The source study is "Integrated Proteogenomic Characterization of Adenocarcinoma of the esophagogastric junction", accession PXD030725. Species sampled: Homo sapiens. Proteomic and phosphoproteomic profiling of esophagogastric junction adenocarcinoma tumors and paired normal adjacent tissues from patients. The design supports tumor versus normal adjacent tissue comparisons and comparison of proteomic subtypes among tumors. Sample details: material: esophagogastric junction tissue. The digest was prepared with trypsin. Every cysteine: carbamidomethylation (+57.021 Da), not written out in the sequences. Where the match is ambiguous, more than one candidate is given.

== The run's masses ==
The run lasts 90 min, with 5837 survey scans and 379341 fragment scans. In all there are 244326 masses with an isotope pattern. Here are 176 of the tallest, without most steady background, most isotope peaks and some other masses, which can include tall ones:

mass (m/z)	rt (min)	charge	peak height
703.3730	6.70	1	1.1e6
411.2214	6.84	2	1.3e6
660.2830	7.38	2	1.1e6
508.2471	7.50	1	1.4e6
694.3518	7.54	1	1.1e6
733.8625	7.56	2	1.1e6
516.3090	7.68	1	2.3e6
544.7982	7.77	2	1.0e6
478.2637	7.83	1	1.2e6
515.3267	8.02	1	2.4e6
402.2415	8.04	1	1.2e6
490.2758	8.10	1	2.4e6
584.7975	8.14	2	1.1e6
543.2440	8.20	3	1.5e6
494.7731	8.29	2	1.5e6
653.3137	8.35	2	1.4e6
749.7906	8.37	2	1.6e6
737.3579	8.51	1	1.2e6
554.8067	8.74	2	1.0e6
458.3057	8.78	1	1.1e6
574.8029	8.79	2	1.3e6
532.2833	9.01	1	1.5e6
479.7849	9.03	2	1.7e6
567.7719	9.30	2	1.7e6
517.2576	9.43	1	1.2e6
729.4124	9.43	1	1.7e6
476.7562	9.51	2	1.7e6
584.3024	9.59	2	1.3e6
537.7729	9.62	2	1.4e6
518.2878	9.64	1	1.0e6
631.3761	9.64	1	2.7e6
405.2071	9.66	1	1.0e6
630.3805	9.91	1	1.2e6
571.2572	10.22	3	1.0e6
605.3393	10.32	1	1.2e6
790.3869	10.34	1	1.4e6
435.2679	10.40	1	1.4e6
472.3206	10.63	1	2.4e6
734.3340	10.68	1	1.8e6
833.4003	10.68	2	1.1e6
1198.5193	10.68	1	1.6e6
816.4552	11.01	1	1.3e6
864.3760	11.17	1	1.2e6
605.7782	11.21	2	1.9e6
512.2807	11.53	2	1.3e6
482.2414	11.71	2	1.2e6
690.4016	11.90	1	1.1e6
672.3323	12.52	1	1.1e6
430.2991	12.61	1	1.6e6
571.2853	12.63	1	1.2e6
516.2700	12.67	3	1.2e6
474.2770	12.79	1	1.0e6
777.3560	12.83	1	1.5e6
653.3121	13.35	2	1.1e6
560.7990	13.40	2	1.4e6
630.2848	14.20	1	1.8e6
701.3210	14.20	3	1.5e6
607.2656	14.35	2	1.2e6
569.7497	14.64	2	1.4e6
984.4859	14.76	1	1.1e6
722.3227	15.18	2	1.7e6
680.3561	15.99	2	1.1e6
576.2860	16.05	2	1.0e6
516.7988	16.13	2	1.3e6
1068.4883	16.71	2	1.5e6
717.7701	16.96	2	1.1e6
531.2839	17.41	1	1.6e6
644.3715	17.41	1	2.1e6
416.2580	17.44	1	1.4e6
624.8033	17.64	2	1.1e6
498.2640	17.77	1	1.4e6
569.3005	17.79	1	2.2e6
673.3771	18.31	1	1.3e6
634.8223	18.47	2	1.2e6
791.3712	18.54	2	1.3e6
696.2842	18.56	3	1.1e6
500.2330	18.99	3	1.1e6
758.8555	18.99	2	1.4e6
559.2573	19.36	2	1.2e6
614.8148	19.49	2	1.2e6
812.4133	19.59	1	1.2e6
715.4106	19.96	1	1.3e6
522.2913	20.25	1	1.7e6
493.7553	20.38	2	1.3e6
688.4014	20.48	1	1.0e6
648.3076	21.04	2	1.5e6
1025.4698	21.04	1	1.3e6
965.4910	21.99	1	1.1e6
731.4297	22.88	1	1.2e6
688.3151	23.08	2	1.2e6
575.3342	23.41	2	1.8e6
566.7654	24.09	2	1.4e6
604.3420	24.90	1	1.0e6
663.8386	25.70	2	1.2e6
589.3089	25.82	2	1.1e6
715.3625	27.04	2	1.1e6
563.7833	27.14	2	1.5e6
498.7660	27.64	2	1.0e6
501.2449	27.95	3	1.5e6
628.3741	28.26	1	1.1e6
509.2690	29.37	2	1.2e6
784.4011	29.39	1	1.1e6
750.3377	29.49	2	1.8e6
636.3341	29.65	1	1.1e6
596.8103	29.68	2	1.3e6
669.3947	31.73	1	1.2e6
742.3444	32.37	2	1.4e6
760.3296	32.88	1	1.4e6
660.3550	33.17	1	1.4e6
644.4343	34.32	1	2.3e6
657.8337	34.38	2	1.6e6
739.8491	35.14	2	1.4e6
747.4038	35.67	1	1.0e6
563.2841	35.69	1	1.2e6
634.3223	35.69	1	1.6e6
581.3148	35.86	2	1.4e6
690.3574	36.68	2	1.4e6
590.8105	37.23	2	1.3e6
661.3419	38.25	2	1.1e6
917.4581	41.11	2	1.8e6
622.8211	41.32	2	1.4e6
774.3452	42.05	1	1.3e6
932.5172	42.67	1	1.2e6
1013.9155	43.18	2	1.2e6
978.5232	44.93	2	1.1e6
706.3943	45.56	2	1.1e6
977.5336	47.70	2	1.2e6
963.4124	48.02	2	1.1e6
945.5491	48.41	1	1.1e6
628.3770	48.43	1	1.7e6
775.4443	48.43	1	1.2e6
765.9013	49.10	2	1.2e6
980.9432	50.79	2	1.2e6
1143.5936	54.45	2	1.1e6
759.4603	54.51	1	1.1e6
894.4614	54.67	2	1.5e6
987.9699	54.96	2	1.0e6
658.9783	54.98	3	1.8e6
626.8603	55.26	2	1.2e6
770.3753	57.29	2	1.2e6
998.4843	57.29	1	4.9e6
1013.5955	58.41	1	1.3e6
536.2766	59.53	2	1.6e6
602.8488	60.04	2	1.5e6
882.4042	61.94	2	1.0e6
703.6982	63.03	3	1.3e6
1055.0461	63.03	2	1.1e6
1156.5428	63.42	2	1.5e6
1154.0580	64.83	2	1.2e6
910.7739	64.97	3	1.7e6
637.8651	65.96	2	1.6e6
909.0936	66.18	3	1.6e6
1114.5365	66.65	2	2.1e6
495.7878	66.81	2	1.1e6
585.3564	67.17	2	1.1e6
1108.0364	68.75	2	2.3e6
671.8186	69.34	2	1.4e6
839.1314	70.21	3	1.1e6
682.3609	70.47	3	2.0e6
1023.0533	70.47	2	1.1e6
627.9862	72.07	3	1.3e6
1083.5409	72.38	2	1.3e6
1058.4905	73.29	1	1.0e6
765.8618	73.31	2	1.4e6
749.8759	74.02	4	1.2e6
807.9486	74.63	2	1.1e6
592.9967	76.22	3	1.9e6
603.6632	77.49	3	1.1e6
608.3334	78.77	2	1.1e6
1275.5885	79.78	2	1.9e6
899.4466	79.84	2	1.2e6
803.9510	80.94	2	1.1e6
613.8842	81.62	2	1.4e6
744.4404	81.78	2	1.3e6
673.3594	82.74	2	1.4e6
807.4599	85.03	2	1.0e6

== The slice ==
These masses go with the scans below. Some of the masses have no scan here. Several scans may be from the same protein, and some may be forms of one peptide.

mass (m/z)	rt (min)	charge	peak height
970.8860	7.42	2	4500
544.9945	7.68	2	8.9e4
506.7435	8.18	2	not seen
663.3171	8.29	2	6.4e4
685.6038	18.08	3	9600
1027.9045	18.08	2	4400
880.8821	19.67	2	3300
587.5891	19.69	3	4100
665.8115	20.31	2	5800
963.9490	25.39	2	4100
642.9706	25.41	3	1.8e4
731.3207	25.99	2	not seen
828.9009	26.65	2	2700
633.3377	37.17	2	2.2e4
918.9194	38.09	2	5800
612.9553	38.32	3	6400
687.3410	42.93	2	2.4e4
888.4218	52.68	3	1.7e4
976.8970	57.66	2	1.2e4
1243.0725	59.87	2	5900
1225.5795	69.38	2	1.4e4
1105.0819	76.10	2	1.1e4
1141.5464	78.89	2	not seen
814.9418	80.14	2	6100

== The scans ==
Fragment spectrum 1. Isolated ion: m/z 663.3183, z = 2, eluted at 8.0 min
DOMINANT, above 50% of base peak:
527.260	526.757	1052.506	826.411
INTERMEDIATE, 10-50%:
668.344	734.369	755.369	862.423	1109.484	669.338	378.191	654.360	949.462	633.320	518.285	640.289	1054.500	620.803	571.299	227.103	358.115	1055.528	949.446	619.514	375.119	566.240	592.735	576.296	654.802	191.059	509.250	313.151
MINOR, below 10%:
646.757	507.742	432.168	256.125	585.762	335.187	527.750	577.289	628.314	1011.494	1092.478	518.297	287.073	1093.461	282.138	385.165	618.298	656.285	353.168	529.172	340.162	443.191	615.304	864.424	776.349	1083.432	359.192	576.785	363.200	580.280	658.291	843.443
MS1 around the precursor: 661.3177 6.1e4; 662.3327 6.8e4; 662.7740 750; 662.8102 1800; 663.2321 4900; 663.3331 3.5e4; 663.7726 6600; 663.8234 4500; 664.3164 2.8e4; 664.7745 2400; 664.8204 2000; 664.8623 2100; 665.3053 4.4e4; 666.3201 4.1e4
Putative peptide: SSVPEASPAHTSR (very high)
What each peak is: 527.260 y10++ isotope; 526.757 y10++; 1052.506 y10; 826.411 y8; 668.344 y6; 378.191 y7++; 640.289 b7-H2O; 571.299 y5; 576.296 y11++; 654.802 prec-NH3++; 256.125 b3-H2O; 363.200 y3

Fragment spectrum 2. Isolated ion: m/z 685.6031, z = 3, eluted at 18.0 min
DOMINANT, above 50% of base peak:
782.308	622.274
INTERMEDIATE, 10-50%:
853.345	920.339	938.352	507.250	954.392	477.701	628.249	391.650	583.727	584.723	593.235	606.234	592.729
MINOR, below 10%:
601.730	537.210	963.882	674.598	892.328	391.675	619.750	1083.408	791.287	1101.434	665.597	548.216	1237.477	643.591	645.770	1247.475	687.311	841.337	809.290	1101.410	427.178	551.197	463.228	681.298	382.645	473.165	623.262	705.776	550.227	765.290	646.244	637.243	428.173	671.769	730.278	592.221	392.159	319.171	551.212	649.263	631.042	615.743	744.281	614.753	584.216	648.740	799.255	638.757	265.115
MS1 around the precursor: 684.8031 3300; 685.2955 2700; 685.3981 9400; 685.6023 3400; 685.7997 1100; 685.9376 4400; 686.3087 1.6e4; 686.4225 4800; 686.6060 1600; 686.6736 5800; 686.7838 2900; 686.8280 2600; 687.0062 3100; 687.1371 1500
Putative peptide: ESEYHYEYTACDSTGSR (very high)
What each peak is: 782.308 y7; 622.274 y6; 853.345 y8; 920.339 b7-H2O; 938.352 b7; 507.250 y5; 954.392 y9; 477.701 y9++; 628.249 b10-H2O++; 593.235 int. EYHY; 592.729 b9-H2O++; 601.730 b9++; 1083.408 b8-H2O; 791.287 b6-H2O; 809.290 b13-H2O++; 1101.410 b8; 427.178 y8++; 550.227 y10-H2O++; 765.290 y7-NH3; 646.244 b5; 637.243 b10++; 319.171 y3; 551.212 b8++; 614.753 y11-H2O++

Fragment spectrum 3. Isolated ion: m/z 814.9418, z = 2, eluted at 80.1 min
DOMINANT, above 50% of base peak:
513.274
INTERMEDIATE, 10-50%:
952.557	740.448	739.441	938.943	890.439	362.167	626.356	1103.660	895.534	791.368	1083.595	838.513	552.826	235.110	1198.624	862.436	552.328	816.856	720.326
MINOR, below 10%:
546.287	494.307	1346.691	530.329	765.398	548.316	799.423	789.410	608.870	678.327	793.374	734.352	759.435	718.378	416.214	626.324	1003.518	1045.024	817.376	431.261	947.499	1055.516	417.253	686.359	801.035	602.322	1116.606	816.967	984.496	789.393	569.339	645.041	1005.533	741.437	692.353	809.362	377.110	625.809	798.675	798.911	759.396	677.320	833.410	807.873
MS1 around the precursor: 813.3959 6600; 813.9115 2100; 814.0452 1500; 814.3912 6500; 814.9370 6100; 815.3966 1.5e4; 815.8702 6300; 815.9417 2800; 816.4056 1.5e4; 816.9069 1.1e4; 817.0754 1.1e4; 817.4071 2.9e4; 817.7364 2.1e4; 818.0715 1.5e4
Putative peptide: AVIFDMGGVLIPSPGR (very high)
What each peak is: 513.274 y5; 952.557 y10; 739.441 y7; 890.439 b9; 626.356 y6; 895.534 y9; 791.368 b8; 1083.595 y11; 838.513 y8; 1198.624 y12; 546.287 b5; 734.352 b7; 1003.518 b10; 431.261 b4; 1116.606 b11; 677.320 b6

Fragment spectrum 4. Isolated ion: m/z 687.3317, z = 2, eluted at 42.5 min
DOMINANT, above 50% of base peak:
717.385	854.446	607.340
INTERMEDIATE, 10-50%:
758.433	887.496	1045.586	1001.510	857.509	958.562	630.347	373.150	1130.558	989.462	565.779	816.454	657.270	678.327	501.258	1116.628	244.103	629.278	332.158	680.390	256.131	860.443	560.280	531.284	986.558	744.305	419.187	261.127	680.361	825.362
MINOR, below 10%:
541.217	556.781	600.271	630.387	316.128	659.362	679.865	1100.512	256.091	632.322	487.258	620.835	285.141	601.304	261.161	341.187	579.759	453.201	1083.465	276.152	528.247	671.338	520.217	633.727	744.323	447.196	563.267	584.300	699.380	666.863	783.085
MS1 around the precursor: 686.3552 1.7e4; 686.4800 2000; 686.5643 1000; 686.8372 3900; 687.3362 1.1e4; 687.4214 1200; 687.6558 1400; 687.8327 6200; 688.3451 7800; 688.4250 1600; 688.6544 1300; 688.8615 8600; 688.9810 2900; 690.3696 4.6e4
Putative peptide: GWEFHSVELNR (very high)
What each peak is: 717.385 y6; 854.446 y7; 1001.510 y8; 630.347 y5; 373.150 b3; 1130.558 y9; 565.779 y9++; 657.270 b5; 678.327 prec-H2O++; 501.258 y8++; 244.103 b2; 629.278 a5; 531.284 y4; 744.305 b6; 825.362 b7-H2O; 556.781 y9-H2O++; 600.271 b10++; 316.128 int. WE; 520.217 b4; 699.380 y6-H2O

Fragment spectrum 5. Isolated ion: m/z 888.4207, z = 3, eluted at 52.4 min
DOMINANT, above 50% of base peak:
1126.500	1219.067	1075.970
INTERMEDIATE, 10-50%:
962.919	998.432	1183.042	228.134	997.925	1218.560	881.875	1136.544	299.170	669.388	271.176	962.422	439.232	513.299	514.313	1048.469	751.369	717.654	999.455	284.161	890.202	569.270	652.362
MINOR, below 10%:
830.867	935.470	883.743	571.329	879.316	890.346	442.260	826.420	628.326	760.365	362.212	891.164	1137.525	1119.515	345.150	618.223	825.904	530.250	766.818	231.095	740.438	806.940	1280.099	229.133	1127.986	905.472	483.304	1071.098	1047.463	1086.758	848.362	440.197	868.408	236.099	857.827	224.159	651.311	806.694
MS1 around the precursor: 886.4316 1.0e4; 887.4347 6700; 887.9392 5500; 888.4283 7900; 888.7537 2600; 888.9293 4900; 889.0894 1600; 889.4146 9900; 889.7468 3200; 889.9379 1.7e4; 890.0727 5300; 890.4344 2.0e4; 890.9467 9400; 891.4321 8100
Putative peptide: NIAITGVAYTSECFPCKPGTYADK (high)
What each peak is: 1126.500 y20++; 1219.067 y22++ isotope; 1075.970 y19++; 998.432 y17++ isotope; 1183.042 y21++; 228.134 b2; 997.925 y17++; 1218.560 y22++; 1136.544 y10; 299.170 b3; 669.388 b7; 271.176 a3; 962.422 y16++; 513.299 b5; 751.369 y7; 652.362 b7-NH3; 1119.515 y10-NH3; 740.438 b8; 1047.463 y18++

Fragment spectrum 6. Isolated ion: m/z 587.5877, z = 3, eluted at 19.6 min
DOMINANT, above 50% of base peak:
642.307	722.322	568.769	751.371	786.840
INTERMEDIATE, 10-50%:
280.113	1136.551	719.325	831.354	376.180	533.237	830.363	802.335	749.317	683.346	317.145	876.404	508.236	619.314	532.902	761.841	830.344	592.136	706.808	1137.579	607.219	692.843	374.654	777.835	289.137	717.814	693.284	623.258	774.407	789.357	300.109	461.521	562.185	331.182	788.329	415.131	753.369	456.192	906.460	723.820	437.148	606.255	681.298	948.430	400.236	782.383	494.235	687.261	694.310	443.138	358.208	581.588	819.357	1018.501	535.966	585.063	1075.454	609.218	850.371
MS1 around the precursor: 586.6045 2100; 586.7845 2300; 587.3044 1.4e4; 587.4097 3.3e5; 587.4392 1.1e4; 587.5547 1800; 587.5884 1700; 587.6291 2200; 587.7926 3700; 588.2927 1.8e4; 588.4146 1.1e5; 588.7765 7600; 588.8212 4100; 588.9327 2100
Putative peptide: TSECFPCKPGTYADK (high)
What each peak is: 642.307 y11++; 722.322 y12++; 568.769 y10++; 751.371 y7; 786.840 y13++; 1136.551 y10; 376.180 y7++; 830.363 y14++; 607.219 b5-H2O; 777.835 y13-H2O++; 437.148 int. ECF; 581.588 prec-H2O+++

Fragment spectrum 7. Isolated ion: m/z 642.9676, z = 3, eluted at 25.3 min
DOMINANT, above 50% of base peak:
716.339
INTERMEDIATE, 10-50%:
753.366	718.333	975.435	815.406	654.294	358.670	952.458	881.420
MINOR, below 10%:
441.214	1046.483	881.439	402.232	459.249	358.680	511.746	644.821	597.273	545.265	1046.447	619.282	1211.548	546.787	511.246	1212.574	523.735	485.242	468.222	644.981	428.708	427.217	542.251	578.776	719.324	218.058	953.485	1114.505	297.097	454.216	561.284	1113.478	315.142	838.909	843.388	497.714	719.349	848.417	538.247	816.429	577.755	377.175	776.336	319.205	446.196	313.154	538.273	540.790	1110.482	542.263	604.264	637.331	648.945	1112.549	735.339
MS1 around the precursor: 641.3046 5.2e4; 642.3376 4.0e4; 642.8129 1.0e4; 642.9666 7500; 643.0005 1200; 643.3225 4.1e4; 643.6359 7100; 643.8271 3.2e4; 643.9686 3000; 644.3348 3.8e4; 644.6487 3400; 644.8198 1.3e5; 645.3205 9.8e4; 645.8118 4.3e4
Putative peptide: AHQPYGVQACVPCGPGTK (very high)
What each peak is: 716.339 y7; 753.366 b7; 975.435 y9; 815.406 y8; 654.294 b6; 358.670 y7++; 952.458 b9; 881.420 b8; 441.214 b8++; 1046.483 y10; 402.232 y4; 459.249 y5; 597.273 b5; 545.265 int. PYGVQ; 619.282 y6; 1211.548 b11; 523.735 y10++; 468.222 b9-NH3++; 218.058 int. CG; 735.339 b7-H2O

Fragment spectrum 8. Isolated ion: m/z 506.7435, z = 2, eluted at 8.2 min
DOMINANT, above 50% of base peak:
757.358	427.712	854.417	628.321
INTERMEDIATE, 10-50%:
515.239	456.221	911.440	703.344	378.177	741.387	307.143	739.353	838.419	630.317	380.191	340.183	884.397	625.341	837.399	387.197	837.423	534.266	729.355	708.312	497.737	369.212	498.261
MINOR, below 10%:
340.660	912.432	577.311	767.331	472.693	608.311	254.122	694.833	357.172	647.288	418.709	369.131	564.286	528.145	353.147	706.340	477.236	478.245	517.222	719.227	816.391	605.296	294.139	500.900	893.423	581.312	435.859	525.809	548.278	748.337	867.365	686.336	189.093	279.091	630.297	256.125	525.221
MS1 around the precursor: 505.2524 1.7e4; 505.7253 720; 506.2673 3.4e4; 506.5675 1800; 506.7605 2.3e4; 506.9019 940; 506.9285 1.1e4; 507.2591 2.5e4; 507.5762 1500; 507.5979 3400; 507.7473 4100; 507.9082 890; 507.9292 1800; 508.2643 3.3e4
Putative peptide: TGPELHACK (very high)
What each peak is: 757.358 y6; 427.712 y7++; 854.417 y7; 628.321 y5; 515.239 y4; 456.221 y8++; 911.440 y8; 378.177 y3; 307.143 y2; 739.353 y6-H2O; 380.191 int. ELH; 340.183 int. PEL; 837.399 y7-NH3; 708.312 int. PELHAC; 497.737 prec-H2O++; 498.261 b5; 418.709 y7-H2O++; 369.131 int. HAC; 706.340 b7; 893.423 y8-H2O; 548.278 int. PELHA; 256.125 b3

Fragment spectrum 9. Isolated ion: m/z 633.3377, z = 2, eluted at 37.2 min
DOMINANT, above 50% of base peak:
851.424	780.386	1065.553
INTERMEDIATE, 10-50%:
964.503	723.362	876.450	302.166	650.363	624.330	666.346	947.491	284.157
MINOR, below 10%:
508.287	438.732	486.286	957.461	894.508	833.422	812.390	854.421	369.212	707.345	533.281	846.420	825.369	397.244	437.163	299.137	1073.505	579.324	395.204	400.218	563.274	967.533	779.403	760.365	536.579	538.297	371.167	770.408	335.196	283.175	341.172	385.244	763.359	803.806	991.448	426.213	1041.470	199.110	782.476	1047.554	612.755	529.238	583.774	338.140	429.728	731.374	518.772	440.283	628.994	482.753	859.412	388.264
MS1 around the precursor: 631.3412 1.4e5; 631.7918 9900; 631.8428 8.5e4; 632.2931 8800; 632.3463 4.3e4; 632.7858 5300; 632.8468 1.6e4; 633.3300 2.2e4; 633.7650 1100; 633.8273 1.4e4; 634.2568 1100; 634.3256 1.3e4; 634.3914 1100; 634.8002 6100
Putative peptide: TVTLAGGPSFTSK (very high)
What each peak is: 851.424 y9; 780.386 y8; 1065.553 y11; 964.503 y10; 723.362 y7; 302.166 b3; 624.330 prec-H2O++; 666.346 y6; 947.491 y10-NH3; 284.157 b3-H2O; 486.286 b5; 833.422 y9-H2O; 533.281 y11++; 397.244 b4-H2O; 335.196 y3; 385.244 int. VTLA; 763.359 y8-NH3; 426.213 y9++; 1047.554 y11-H2O; 482.753 y10++

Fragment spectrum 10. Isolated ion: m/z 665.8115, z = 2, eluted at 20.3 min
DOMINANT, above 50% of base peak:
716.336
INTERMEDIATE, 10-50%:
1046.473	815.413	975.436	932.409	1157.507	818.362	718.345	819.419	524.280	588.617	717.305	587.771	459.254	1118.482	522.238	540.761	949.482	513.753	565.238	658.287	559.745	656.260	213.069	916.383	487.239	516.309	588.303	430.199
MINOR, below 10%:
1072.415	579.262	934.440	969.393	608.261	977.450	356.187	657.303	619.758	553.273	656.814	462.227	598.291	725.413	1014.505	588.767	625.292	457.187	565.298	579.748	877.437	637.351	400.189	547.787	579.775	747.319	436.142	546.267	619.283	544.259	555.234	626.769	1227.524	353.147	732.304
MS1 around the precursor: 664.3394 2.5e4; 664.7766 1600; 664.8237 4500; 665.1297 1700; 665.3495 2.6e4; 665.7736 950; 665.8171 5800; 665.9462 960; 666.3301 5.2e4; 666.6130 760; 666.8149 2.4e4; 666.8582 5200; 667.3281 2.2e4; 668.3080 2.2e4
Against scan 7, this peptide measures about 596.27 Da lighter. Shared peaks include that scan's y5, y6, y7, y8, y9 and y10. Moved by the same mass: scan 7's b9 to 356.187 (b4 here).
Putative peptide: GVQACVPCGPGTK (very high)
What each peak is: 716.336 y7; 1046.473 y10; 815.413 y8; 975.436 y9; 1157.507 y11-NH3; 587.771 y11++; 459.254 y5; 579.262 y11-NH3++; 356.187 b4; 657.303 prec-NH3++; 656.814 prec-H2O++; 619.283 y6

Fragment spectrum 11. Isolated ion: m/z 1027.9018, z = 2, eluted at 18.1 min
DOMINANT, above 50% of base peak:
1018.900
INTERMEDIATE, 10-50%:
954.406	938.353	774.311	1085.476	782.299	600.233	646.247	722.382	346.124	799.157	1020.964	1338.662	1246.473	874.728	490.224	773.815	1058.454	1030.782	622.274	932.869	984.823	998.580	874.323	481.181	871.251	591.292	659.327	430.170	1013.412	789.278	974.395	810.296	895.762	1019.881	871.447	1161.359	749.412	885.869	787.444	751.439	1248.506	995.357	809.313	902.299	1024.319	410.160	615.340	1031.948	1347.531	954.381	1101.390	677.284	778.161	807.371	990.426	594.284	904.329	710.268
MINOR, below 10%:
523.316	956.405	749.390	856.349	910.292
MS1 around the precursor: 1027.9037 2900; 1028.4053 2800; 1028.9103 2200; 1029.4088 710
Same neutral mass as scan 2, in a different charge state and at about the same time. Shared peaks include scan 2's b5, b7, y6, y7 and y9.
Putative peptide: ESEYHYEYTACDSTGSR (very high)
What each peak is: 1018.900 prec-H2O++; 954.406 y9; 938.353 b7; 774.311 y13++ isotope; 782.299 y7; 646.247 b5; 346.124 b3; 490.224 y5-NH3; 773.815 y13++; 622.274 y6; 430.170 int. EYH; 809.313 b6; 954.381 y16-H2O++

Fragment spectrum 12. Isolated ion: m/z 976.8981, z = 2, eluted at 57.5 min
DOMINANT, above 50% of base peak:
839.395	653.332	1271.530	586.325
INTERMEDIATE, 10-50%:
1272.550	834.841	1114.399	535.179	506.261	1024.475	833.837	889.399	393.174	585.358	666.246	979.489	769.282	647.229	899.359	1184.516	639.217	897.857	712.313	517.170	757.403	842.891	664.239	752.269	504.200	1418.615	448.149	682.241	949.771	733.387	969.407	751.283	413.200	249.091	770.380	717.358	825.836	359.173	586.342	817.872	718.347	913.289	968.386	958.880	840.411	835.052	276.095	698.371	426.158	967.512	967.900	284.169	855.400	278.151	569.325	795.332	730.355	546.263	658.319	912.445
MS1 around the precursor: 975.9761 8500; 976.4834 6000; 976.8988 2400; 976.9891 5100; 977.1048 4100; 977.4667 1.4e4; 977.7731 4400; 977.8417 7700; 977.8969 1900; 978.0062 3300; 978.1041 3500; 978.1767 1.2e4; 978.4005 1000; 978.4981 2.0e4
Putative peptide: GTECSFSCNAGEFLDMK (very high)
What each peak is: 839.395 y7; 653.332 y5; 1271.530 y11; 1114.399 b10; 535.179 b5; 506.261 y4; 1024.475 y9; 393.174 y3; 769.282 b7; 1184.516 y10; 897.857 y15++; 517.170 b5-H2O; 664.239 b6-H2O; 1418.615 y12; 448.149 b4; 682.241 b6; 751.283 b7-H2O; 968.386 prec-NH3++; 967.900 prec-H2O++; 278.151 y2

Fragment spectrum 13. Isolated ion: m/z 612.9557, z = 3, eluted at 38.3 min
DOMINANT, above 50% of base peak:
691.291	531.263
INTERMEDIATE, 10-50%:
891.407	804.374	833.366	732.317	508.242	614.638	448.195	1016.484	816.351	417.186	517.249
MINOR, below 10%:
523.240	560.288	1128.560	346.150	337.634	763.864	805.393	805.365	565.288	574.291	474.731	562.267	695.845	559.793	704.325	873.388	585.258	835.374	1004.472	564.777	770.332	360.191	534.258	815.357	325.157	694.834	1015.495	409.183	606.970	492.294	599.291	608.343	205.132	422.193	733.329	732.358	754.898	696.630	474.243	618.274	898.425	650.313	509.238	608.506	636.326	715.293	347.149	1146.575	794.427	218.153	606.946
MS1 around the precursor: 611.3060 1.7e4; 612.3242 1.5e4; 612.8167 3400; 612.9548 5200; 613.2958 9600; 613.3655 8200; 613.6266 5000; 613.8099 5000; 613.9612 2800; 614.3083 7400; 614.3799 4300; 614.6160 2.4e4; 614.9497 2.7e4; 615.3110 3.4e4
Putative peptide: YFHHFTLSLCGNQGR (very high)
What each peak is: 691.291 y6; 531.263 y5; 891.407 y8; 804.374 y7; 833.366 b6; 732.317 b5; 508.242 b8-H2O++; 448.195 b3; 417.186 b6++; 517.249 b8++; 523.240 int. HHFT; 1128.560 b9-H2O; 346.150 y6++; 337.634 y6-NH3++; 763.864 y13++; 704.325 a5; 873.388 y8-H2O; 585.258 b4; 564.777 b9-H2O++; 815.357 b6-H2O; 1015.495 b8-H2O; 422.193 int. FHH; 474.243 y4; 1146.575 b9; 606.946 prec-H2O+++

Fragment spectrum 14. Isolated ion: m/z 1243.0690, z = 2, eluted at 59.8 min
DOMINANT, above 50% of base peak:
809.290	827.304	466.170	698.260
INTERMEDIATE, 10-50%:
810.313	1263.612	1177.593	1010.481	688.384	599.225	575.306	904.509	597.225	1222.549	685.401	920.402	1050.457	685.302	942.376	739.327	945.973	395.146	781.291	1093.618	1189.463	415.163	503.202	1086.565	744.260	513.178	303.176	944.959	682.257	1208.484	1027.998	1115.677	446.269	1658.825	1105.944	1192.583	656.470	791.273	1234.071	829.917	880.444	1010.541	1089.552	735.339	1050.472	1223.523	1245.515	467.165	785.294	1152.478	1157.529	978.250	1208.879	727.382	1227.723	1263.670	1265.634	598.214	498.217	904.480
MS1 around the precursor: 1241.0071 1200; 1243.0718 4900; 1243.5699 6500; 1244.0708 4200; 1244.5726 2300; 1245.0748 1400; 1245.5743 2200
Putative peptide: SCFAMTEPQVASSDATNIEASIR (high)
What each peak is: 809.290 b7-H2O; 827.304 b7; 466.170 b4; 698.260 b6; 1263.612 y12; 1010.481 y19++; 575.306 y5; 944.959 y18++; 446.269 y4; 1658.825 y16; 1234.071 prec-H2O++; 829.917 y16++; 1089.552 y10

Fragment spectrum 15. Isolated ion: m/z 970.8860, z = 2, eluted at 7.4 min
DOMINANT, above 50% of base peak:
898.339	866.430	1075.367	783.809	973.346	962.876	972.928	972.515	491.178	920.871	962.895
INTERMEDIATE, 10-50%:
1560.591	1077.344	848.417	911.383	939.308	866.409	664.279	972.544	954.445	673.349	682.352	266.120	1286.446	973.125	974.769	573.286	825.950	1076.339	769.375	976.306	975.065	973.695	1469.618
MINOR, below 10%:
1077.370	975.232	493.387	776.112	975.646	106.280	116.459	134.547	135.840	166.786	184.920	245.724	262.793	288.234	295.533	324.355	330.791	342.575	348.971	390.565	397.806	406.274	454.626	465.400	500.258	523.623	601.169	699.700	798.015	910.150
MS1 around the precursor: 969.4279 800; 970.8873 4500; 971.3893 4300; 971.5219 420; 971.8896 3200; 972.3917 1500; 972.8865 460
Putative peptide: GETSCHQCDPDKYSEK (low)
What each peak is: 866.430 y7; 1075.367 b9; 783.809 y12++; 1560.591 b13-H2O; 848.417 y7-H2O; 769.375 y6

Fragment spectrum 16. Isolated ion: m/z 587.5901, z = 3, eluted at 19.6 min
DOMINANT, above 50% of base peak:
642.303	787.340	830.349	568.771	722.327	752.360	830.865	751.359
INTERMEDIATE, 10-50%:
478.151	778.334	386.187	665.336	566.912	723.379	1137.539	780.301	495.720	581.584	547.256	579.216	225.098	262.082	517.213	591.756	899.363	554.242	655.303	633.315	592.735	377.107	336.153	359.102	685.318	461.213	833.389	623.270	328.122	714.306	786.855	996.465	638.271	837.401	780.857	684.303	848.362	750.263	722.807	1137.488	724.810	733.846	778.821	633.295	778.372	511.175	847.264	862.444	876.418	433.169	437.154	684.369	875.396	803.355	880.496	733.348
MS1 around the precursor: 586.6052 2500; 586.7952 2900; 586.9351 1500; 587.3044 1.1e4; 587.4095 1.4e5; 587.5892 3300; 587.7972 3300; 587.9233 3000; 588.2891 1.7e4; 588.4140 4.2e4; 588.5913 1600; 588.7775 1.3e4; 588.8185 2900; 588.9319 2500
Same precursor as scan 6 and at about the same time. Recurring here: that scan's y7, y10++, y11++, y12++, y13++ and y14++.
Putative peptide: TSECFPCKPGTYADK (very high)
What each peak is: 642.303 y11++; 830.349 y14++; 568.771 y10++; 722.327 y12++; 751.359 y7; 478.151 b4; 778.334 y13-NH3++; 386.187 int. PCK; 581.584 prec-H2O+++; 554.242 b9++; 336.153 int. TYA; 786.855 y13++; 633.295 y11-H2O++; 862.444 y8-NH3; 733.348 y7-H2O

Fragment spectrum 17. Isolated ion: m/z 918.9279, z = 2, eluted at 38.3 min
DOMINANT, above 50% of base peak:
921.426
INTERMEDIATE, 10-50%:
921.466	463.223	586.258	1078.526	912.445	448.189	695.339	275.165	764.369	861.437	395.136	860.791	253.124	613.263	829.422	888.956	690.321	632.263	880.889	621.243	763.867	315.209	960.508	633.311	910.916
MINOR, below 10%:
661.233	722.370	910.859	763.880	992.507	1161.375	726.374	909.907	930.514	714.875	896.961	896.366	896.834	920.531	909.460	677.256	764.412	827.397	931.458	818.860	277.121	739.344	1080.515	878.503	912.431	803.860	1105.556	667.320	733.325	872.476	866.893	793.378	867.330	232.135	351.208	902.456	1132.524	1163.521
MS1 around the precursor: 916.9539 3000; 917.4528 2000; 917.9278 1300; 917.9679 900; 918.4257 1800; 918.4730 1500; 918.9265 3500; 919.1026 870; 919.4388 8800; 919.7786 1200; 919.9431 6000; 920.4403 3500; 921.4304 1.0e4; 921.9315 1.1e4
Putative peptide: YFHHFTLSLCGNQGR (high)
What each peak is: 448.189 b3; 695.339 y12++; 764.369 y13++ isotope; 763.867 y13++; 739.344 b12++; 1105.556 y10

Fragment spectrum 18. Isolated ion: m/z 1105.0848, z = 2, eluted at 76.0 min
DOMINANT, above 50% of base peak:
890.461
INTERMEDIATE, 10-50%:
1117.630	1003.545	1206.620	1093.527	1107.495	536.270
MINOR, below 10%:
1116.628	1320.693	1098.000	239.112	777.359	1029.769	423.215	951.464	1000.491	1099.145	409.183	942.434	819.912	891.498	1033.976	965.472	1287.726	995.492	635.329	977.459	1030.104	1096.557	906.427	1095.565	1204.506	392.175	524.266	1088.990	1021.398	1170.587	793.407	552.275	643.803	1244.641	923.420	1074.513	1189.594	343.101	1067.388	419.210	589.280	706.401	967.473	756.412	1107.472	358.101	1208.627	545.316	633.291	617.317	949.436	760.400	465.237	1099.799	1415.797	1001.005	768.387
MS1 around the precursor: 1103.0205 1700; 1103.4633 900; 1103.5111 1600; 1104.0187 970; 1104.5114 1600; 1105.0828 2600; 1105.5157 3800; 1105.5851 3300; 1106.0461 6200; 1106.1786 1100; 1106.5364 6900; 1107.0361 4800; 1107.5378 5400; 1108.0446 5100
Putative peptide: SITAYVCQAVIIPPEVTGYK (high)
What each peak is: 890.461 y8; 1003.545 y9; 1206.620 b11; 1093.527 b10; 536.270 b5; 1116.628 y10; 777.359 b7-H2O; 1096.557 prec-NH3++; 793.407 y7; 923.420 b8; 1189.594 b11-NH3

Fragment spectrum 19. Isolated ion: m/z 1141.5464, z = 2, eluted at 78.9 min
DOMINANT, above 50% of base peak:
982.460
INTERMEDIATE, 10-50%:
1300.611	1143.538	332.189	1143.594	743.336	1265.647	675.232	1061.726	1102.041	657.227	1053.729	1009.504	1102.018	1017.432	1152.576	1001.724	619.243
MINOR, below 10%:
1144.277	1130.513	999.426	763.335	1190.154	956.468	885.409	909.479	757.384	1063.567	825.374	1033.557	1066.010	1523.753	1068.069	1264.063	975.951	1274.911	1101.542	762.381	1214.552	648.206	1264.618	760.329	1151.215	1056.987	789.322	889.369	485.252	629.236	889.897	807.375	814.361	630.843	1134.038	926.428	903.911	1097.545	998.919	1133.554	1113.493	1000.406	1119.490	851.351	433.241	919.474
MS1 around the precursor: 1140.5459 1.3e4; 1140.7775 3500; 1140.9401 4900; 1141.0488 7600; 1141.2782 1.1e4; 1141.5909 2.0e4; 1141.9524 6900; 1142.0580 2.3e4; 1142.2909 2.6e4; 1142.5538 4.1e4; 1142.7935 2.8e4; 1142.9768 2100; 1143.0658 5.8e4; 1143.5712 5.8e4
Putative peptide: GINDCDLTQLGIPAAEEYFR (high)
What each peak is: 982.460 y8; 1300.611 b12; 743.336 y5; 1265.647 y11; 675.232 b6; 657.227 b6-H2O; 1017.432 b9; 1152.576 y10; 1130.513 b10; 999.426 b9-H2O; 885.409 y7; 889.369 b8; 485.252 y3; 814.361 y6; 1113.493 b10-NH3; 1000.406 b9-NH3

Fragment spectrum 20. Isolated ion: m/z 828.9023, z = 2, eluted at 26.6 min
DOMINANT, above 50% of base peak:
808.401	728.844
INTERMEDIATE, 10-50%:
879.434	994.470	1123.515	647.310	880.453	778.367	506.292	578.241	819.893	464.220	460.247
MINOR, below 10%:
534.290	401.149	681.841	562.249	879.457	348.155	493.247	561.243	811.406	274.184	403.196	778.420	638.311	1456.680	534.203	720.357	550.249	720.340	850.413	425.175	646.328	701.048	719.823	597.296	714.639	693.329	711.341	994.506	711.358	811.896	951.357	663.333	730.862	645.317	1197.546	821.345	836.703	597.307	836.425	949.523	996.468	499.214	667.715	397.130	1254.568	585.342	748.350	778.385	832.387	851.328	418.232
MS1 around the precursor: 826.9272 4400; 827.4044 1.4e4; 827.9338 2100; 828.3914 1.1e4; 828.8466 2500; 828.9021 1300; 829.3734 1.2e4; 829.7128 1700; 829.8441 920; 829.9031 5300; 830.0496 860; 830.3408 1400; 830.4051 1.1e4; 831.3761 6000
Putative peptide: TVYGLEDAPGGHGEVR (very high)
What each peak is: 808.401 y8; 728.844 y14++; 879.434 y9; 994.470 y10; 1123.515 y11; 647.310 y13++; 778.367 b7; 506.292 a5; 819.893 prec-H2O++; 460.247 y4; 534.290 b5; 274.184 y2; 403.196 b4-H2O; 638.311 y13-H2O++; 1456.680 y14; 720.340 y14-NH3++; 693.329 y7-H2O; 711.358 y7; 663.333 b6; 645.317 b6-H2O; 1197.546 b12; 597.307 y5; 1254.568 b13; 778.385 y15++

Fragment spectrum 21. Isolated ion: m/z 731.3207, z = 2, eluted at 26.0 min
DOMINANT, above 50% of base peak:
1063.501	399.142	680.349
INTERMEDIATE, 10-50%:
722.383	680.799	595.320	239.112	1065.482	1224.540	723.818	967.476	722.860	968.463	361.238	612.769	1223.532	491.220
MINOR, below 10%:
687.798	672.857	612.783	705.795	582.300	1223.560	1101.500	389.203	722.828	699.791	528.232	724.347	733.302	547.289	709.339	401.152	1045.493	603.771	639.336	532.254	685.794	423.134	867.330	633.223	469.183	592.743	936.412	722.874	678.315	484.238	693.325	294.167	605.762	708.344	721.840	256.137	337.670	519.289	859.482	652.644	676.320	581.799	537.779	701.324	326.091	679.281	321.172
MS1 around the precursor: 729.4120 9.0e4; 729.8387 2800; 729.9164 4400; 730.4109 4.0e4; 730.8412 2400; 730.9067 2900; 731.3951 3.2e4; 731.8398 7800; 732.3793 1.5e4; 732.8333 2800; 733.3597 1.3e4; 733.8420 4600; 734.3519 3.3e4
Putative peptide: THCPPCNPGFFK (high)
What each peak is: 1063.501 y9; 399.142 b3; 680.799 y11++; 595.320 y5; 239.112 b2; 1224.540 y10 isotope; 1223.532 y10; 532.254 y9++; 867.330 b7; 469.183 int. PPCN

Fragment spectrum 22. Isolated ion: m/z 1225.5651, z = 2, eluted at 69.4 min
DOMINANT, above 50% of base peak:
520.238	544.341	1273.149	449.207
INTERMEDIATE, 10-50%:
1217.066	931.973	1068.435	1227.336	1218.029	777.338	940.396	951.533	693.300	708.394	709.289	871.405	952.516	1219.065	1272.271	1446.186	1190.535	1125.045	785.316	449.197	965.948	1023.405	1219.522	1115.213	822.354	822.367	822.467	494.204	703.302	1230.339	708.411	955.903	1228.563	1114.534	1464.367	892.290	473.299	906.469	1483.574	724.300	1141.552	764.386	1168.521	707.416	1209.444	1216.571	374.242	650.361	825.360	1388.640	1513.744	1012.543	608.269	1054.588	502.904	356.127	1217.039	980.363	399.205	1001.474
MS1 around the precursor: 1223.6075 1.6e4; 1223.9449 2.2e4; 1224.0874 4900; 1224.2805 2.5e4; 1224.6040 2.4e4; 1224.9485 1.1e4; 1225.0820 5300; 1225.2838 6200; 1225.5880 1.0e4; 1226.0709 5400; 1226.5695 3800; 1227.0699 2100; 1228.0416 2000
Putative peptide: GDYIASNTDECTATLMYAVNLK (high)
What each peak is: 520.238 b5; 544.341 y5; 449.207 b4; 1217.066 prec-H2O++ isotope; 951.533 y8; 965.948 y17++; 822.367 b8; 703.302 b7-H2O; 707.416 y6; 1209.444 b11-NH3; 1216.571 prec-H2O++; 374.242 y3; 1513.744 y13; 1217.039 prec-NH3++; 1001.474 y18++

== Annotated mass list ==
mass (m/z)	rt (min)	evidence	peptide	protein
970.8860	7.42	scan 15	GETSCHQCDPDKYSEK (uncertain)	ELAPOR1, if the peptide is right
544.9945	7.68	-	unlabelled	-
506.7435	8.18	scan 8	TGPELHACK	ELAPOR1
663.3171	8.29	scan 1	SSVPEASPAHTSR	ACAD10
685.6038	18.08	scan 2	ESEYHYEYTACDSTGSR	ELAPOR1
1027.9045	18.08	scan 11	ESEYHYEYTACDSTGSR	ELAPOR1
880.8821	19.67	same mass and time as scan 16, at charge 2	TSECFPCKPGTYADK	ELAPOR1
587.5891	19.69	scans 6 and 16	TSECFPCKPGTYADK	ELAPOR1
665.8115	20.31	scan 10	GVQACVPCGPGTK	ELAPOR1
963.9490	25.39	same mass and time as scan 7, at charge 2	AHQPYGVQACVPCGPGTK	ELAPOR1
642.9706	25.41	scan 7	AHQPYGVQACVPCGPGTK	ELAPOR1
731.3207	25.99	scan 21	THCPPCNPGFFK	ELAPOR1
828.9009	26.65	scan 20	TVYGLEDAPGGHGEVR	ACAD10
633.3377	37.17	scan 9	TVTLAGGPSFTSK	ELAPOR1
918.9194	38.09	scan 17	YFHHFTLSLCGNQGR	ELAPOR1
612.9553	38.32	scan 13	YFHHFTLSLCGNQGR	ELAPOR1
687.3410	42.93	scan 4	GWEFHSVELNR	ELAPOR1
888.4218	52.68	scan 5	NIAITGVAYTSECFPCKPGTYADK	ELAPOR1
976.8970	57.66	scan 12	GTECSFSCNAGEFLDMK	ELAPOR1
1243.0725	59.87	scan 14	SCFAMTEPQVASSDATNIEASIR	ACAD10
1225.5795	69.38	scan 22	GDYIASNTDECTATLMYAVNLK	ELAPOR1
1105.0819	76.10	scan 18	SITAYVCQAVIIPPEVTGYK	ELAPOR1
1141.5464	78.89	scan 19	GINDCDLTQLGIPAAEEYFR	ACAD10
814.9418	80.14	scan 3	AVIFDMGGVLIPSPGR	ACAD10

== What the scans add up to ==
- Scans 1, 3, 14, 19 and 20: 5 peptides of Acyl-CoA dehydrogenase family member 10 (ACAD10, Q6JQN1). These scans cover residues 44-59, 514-533, 637-649, 790-812 and 873-888 of its 1059 residues.
- Scans 2, 4, 5, 6, 7, 8, 9, 10, 11, 12, 13, 16, 17, 18, 21 and 22: 13 peptides of Endosome/lysosome-associated apoptosis and autophagy regulator 1 (ELAPOR1, Q6UXG2). These scans cover residues 42-67, 88-104, 163-184, 227-237, 263-286, 377-388, 629-646, 679-691, 695-709 and 733-752 of its 1013 residues. Scan 15 may belong here too.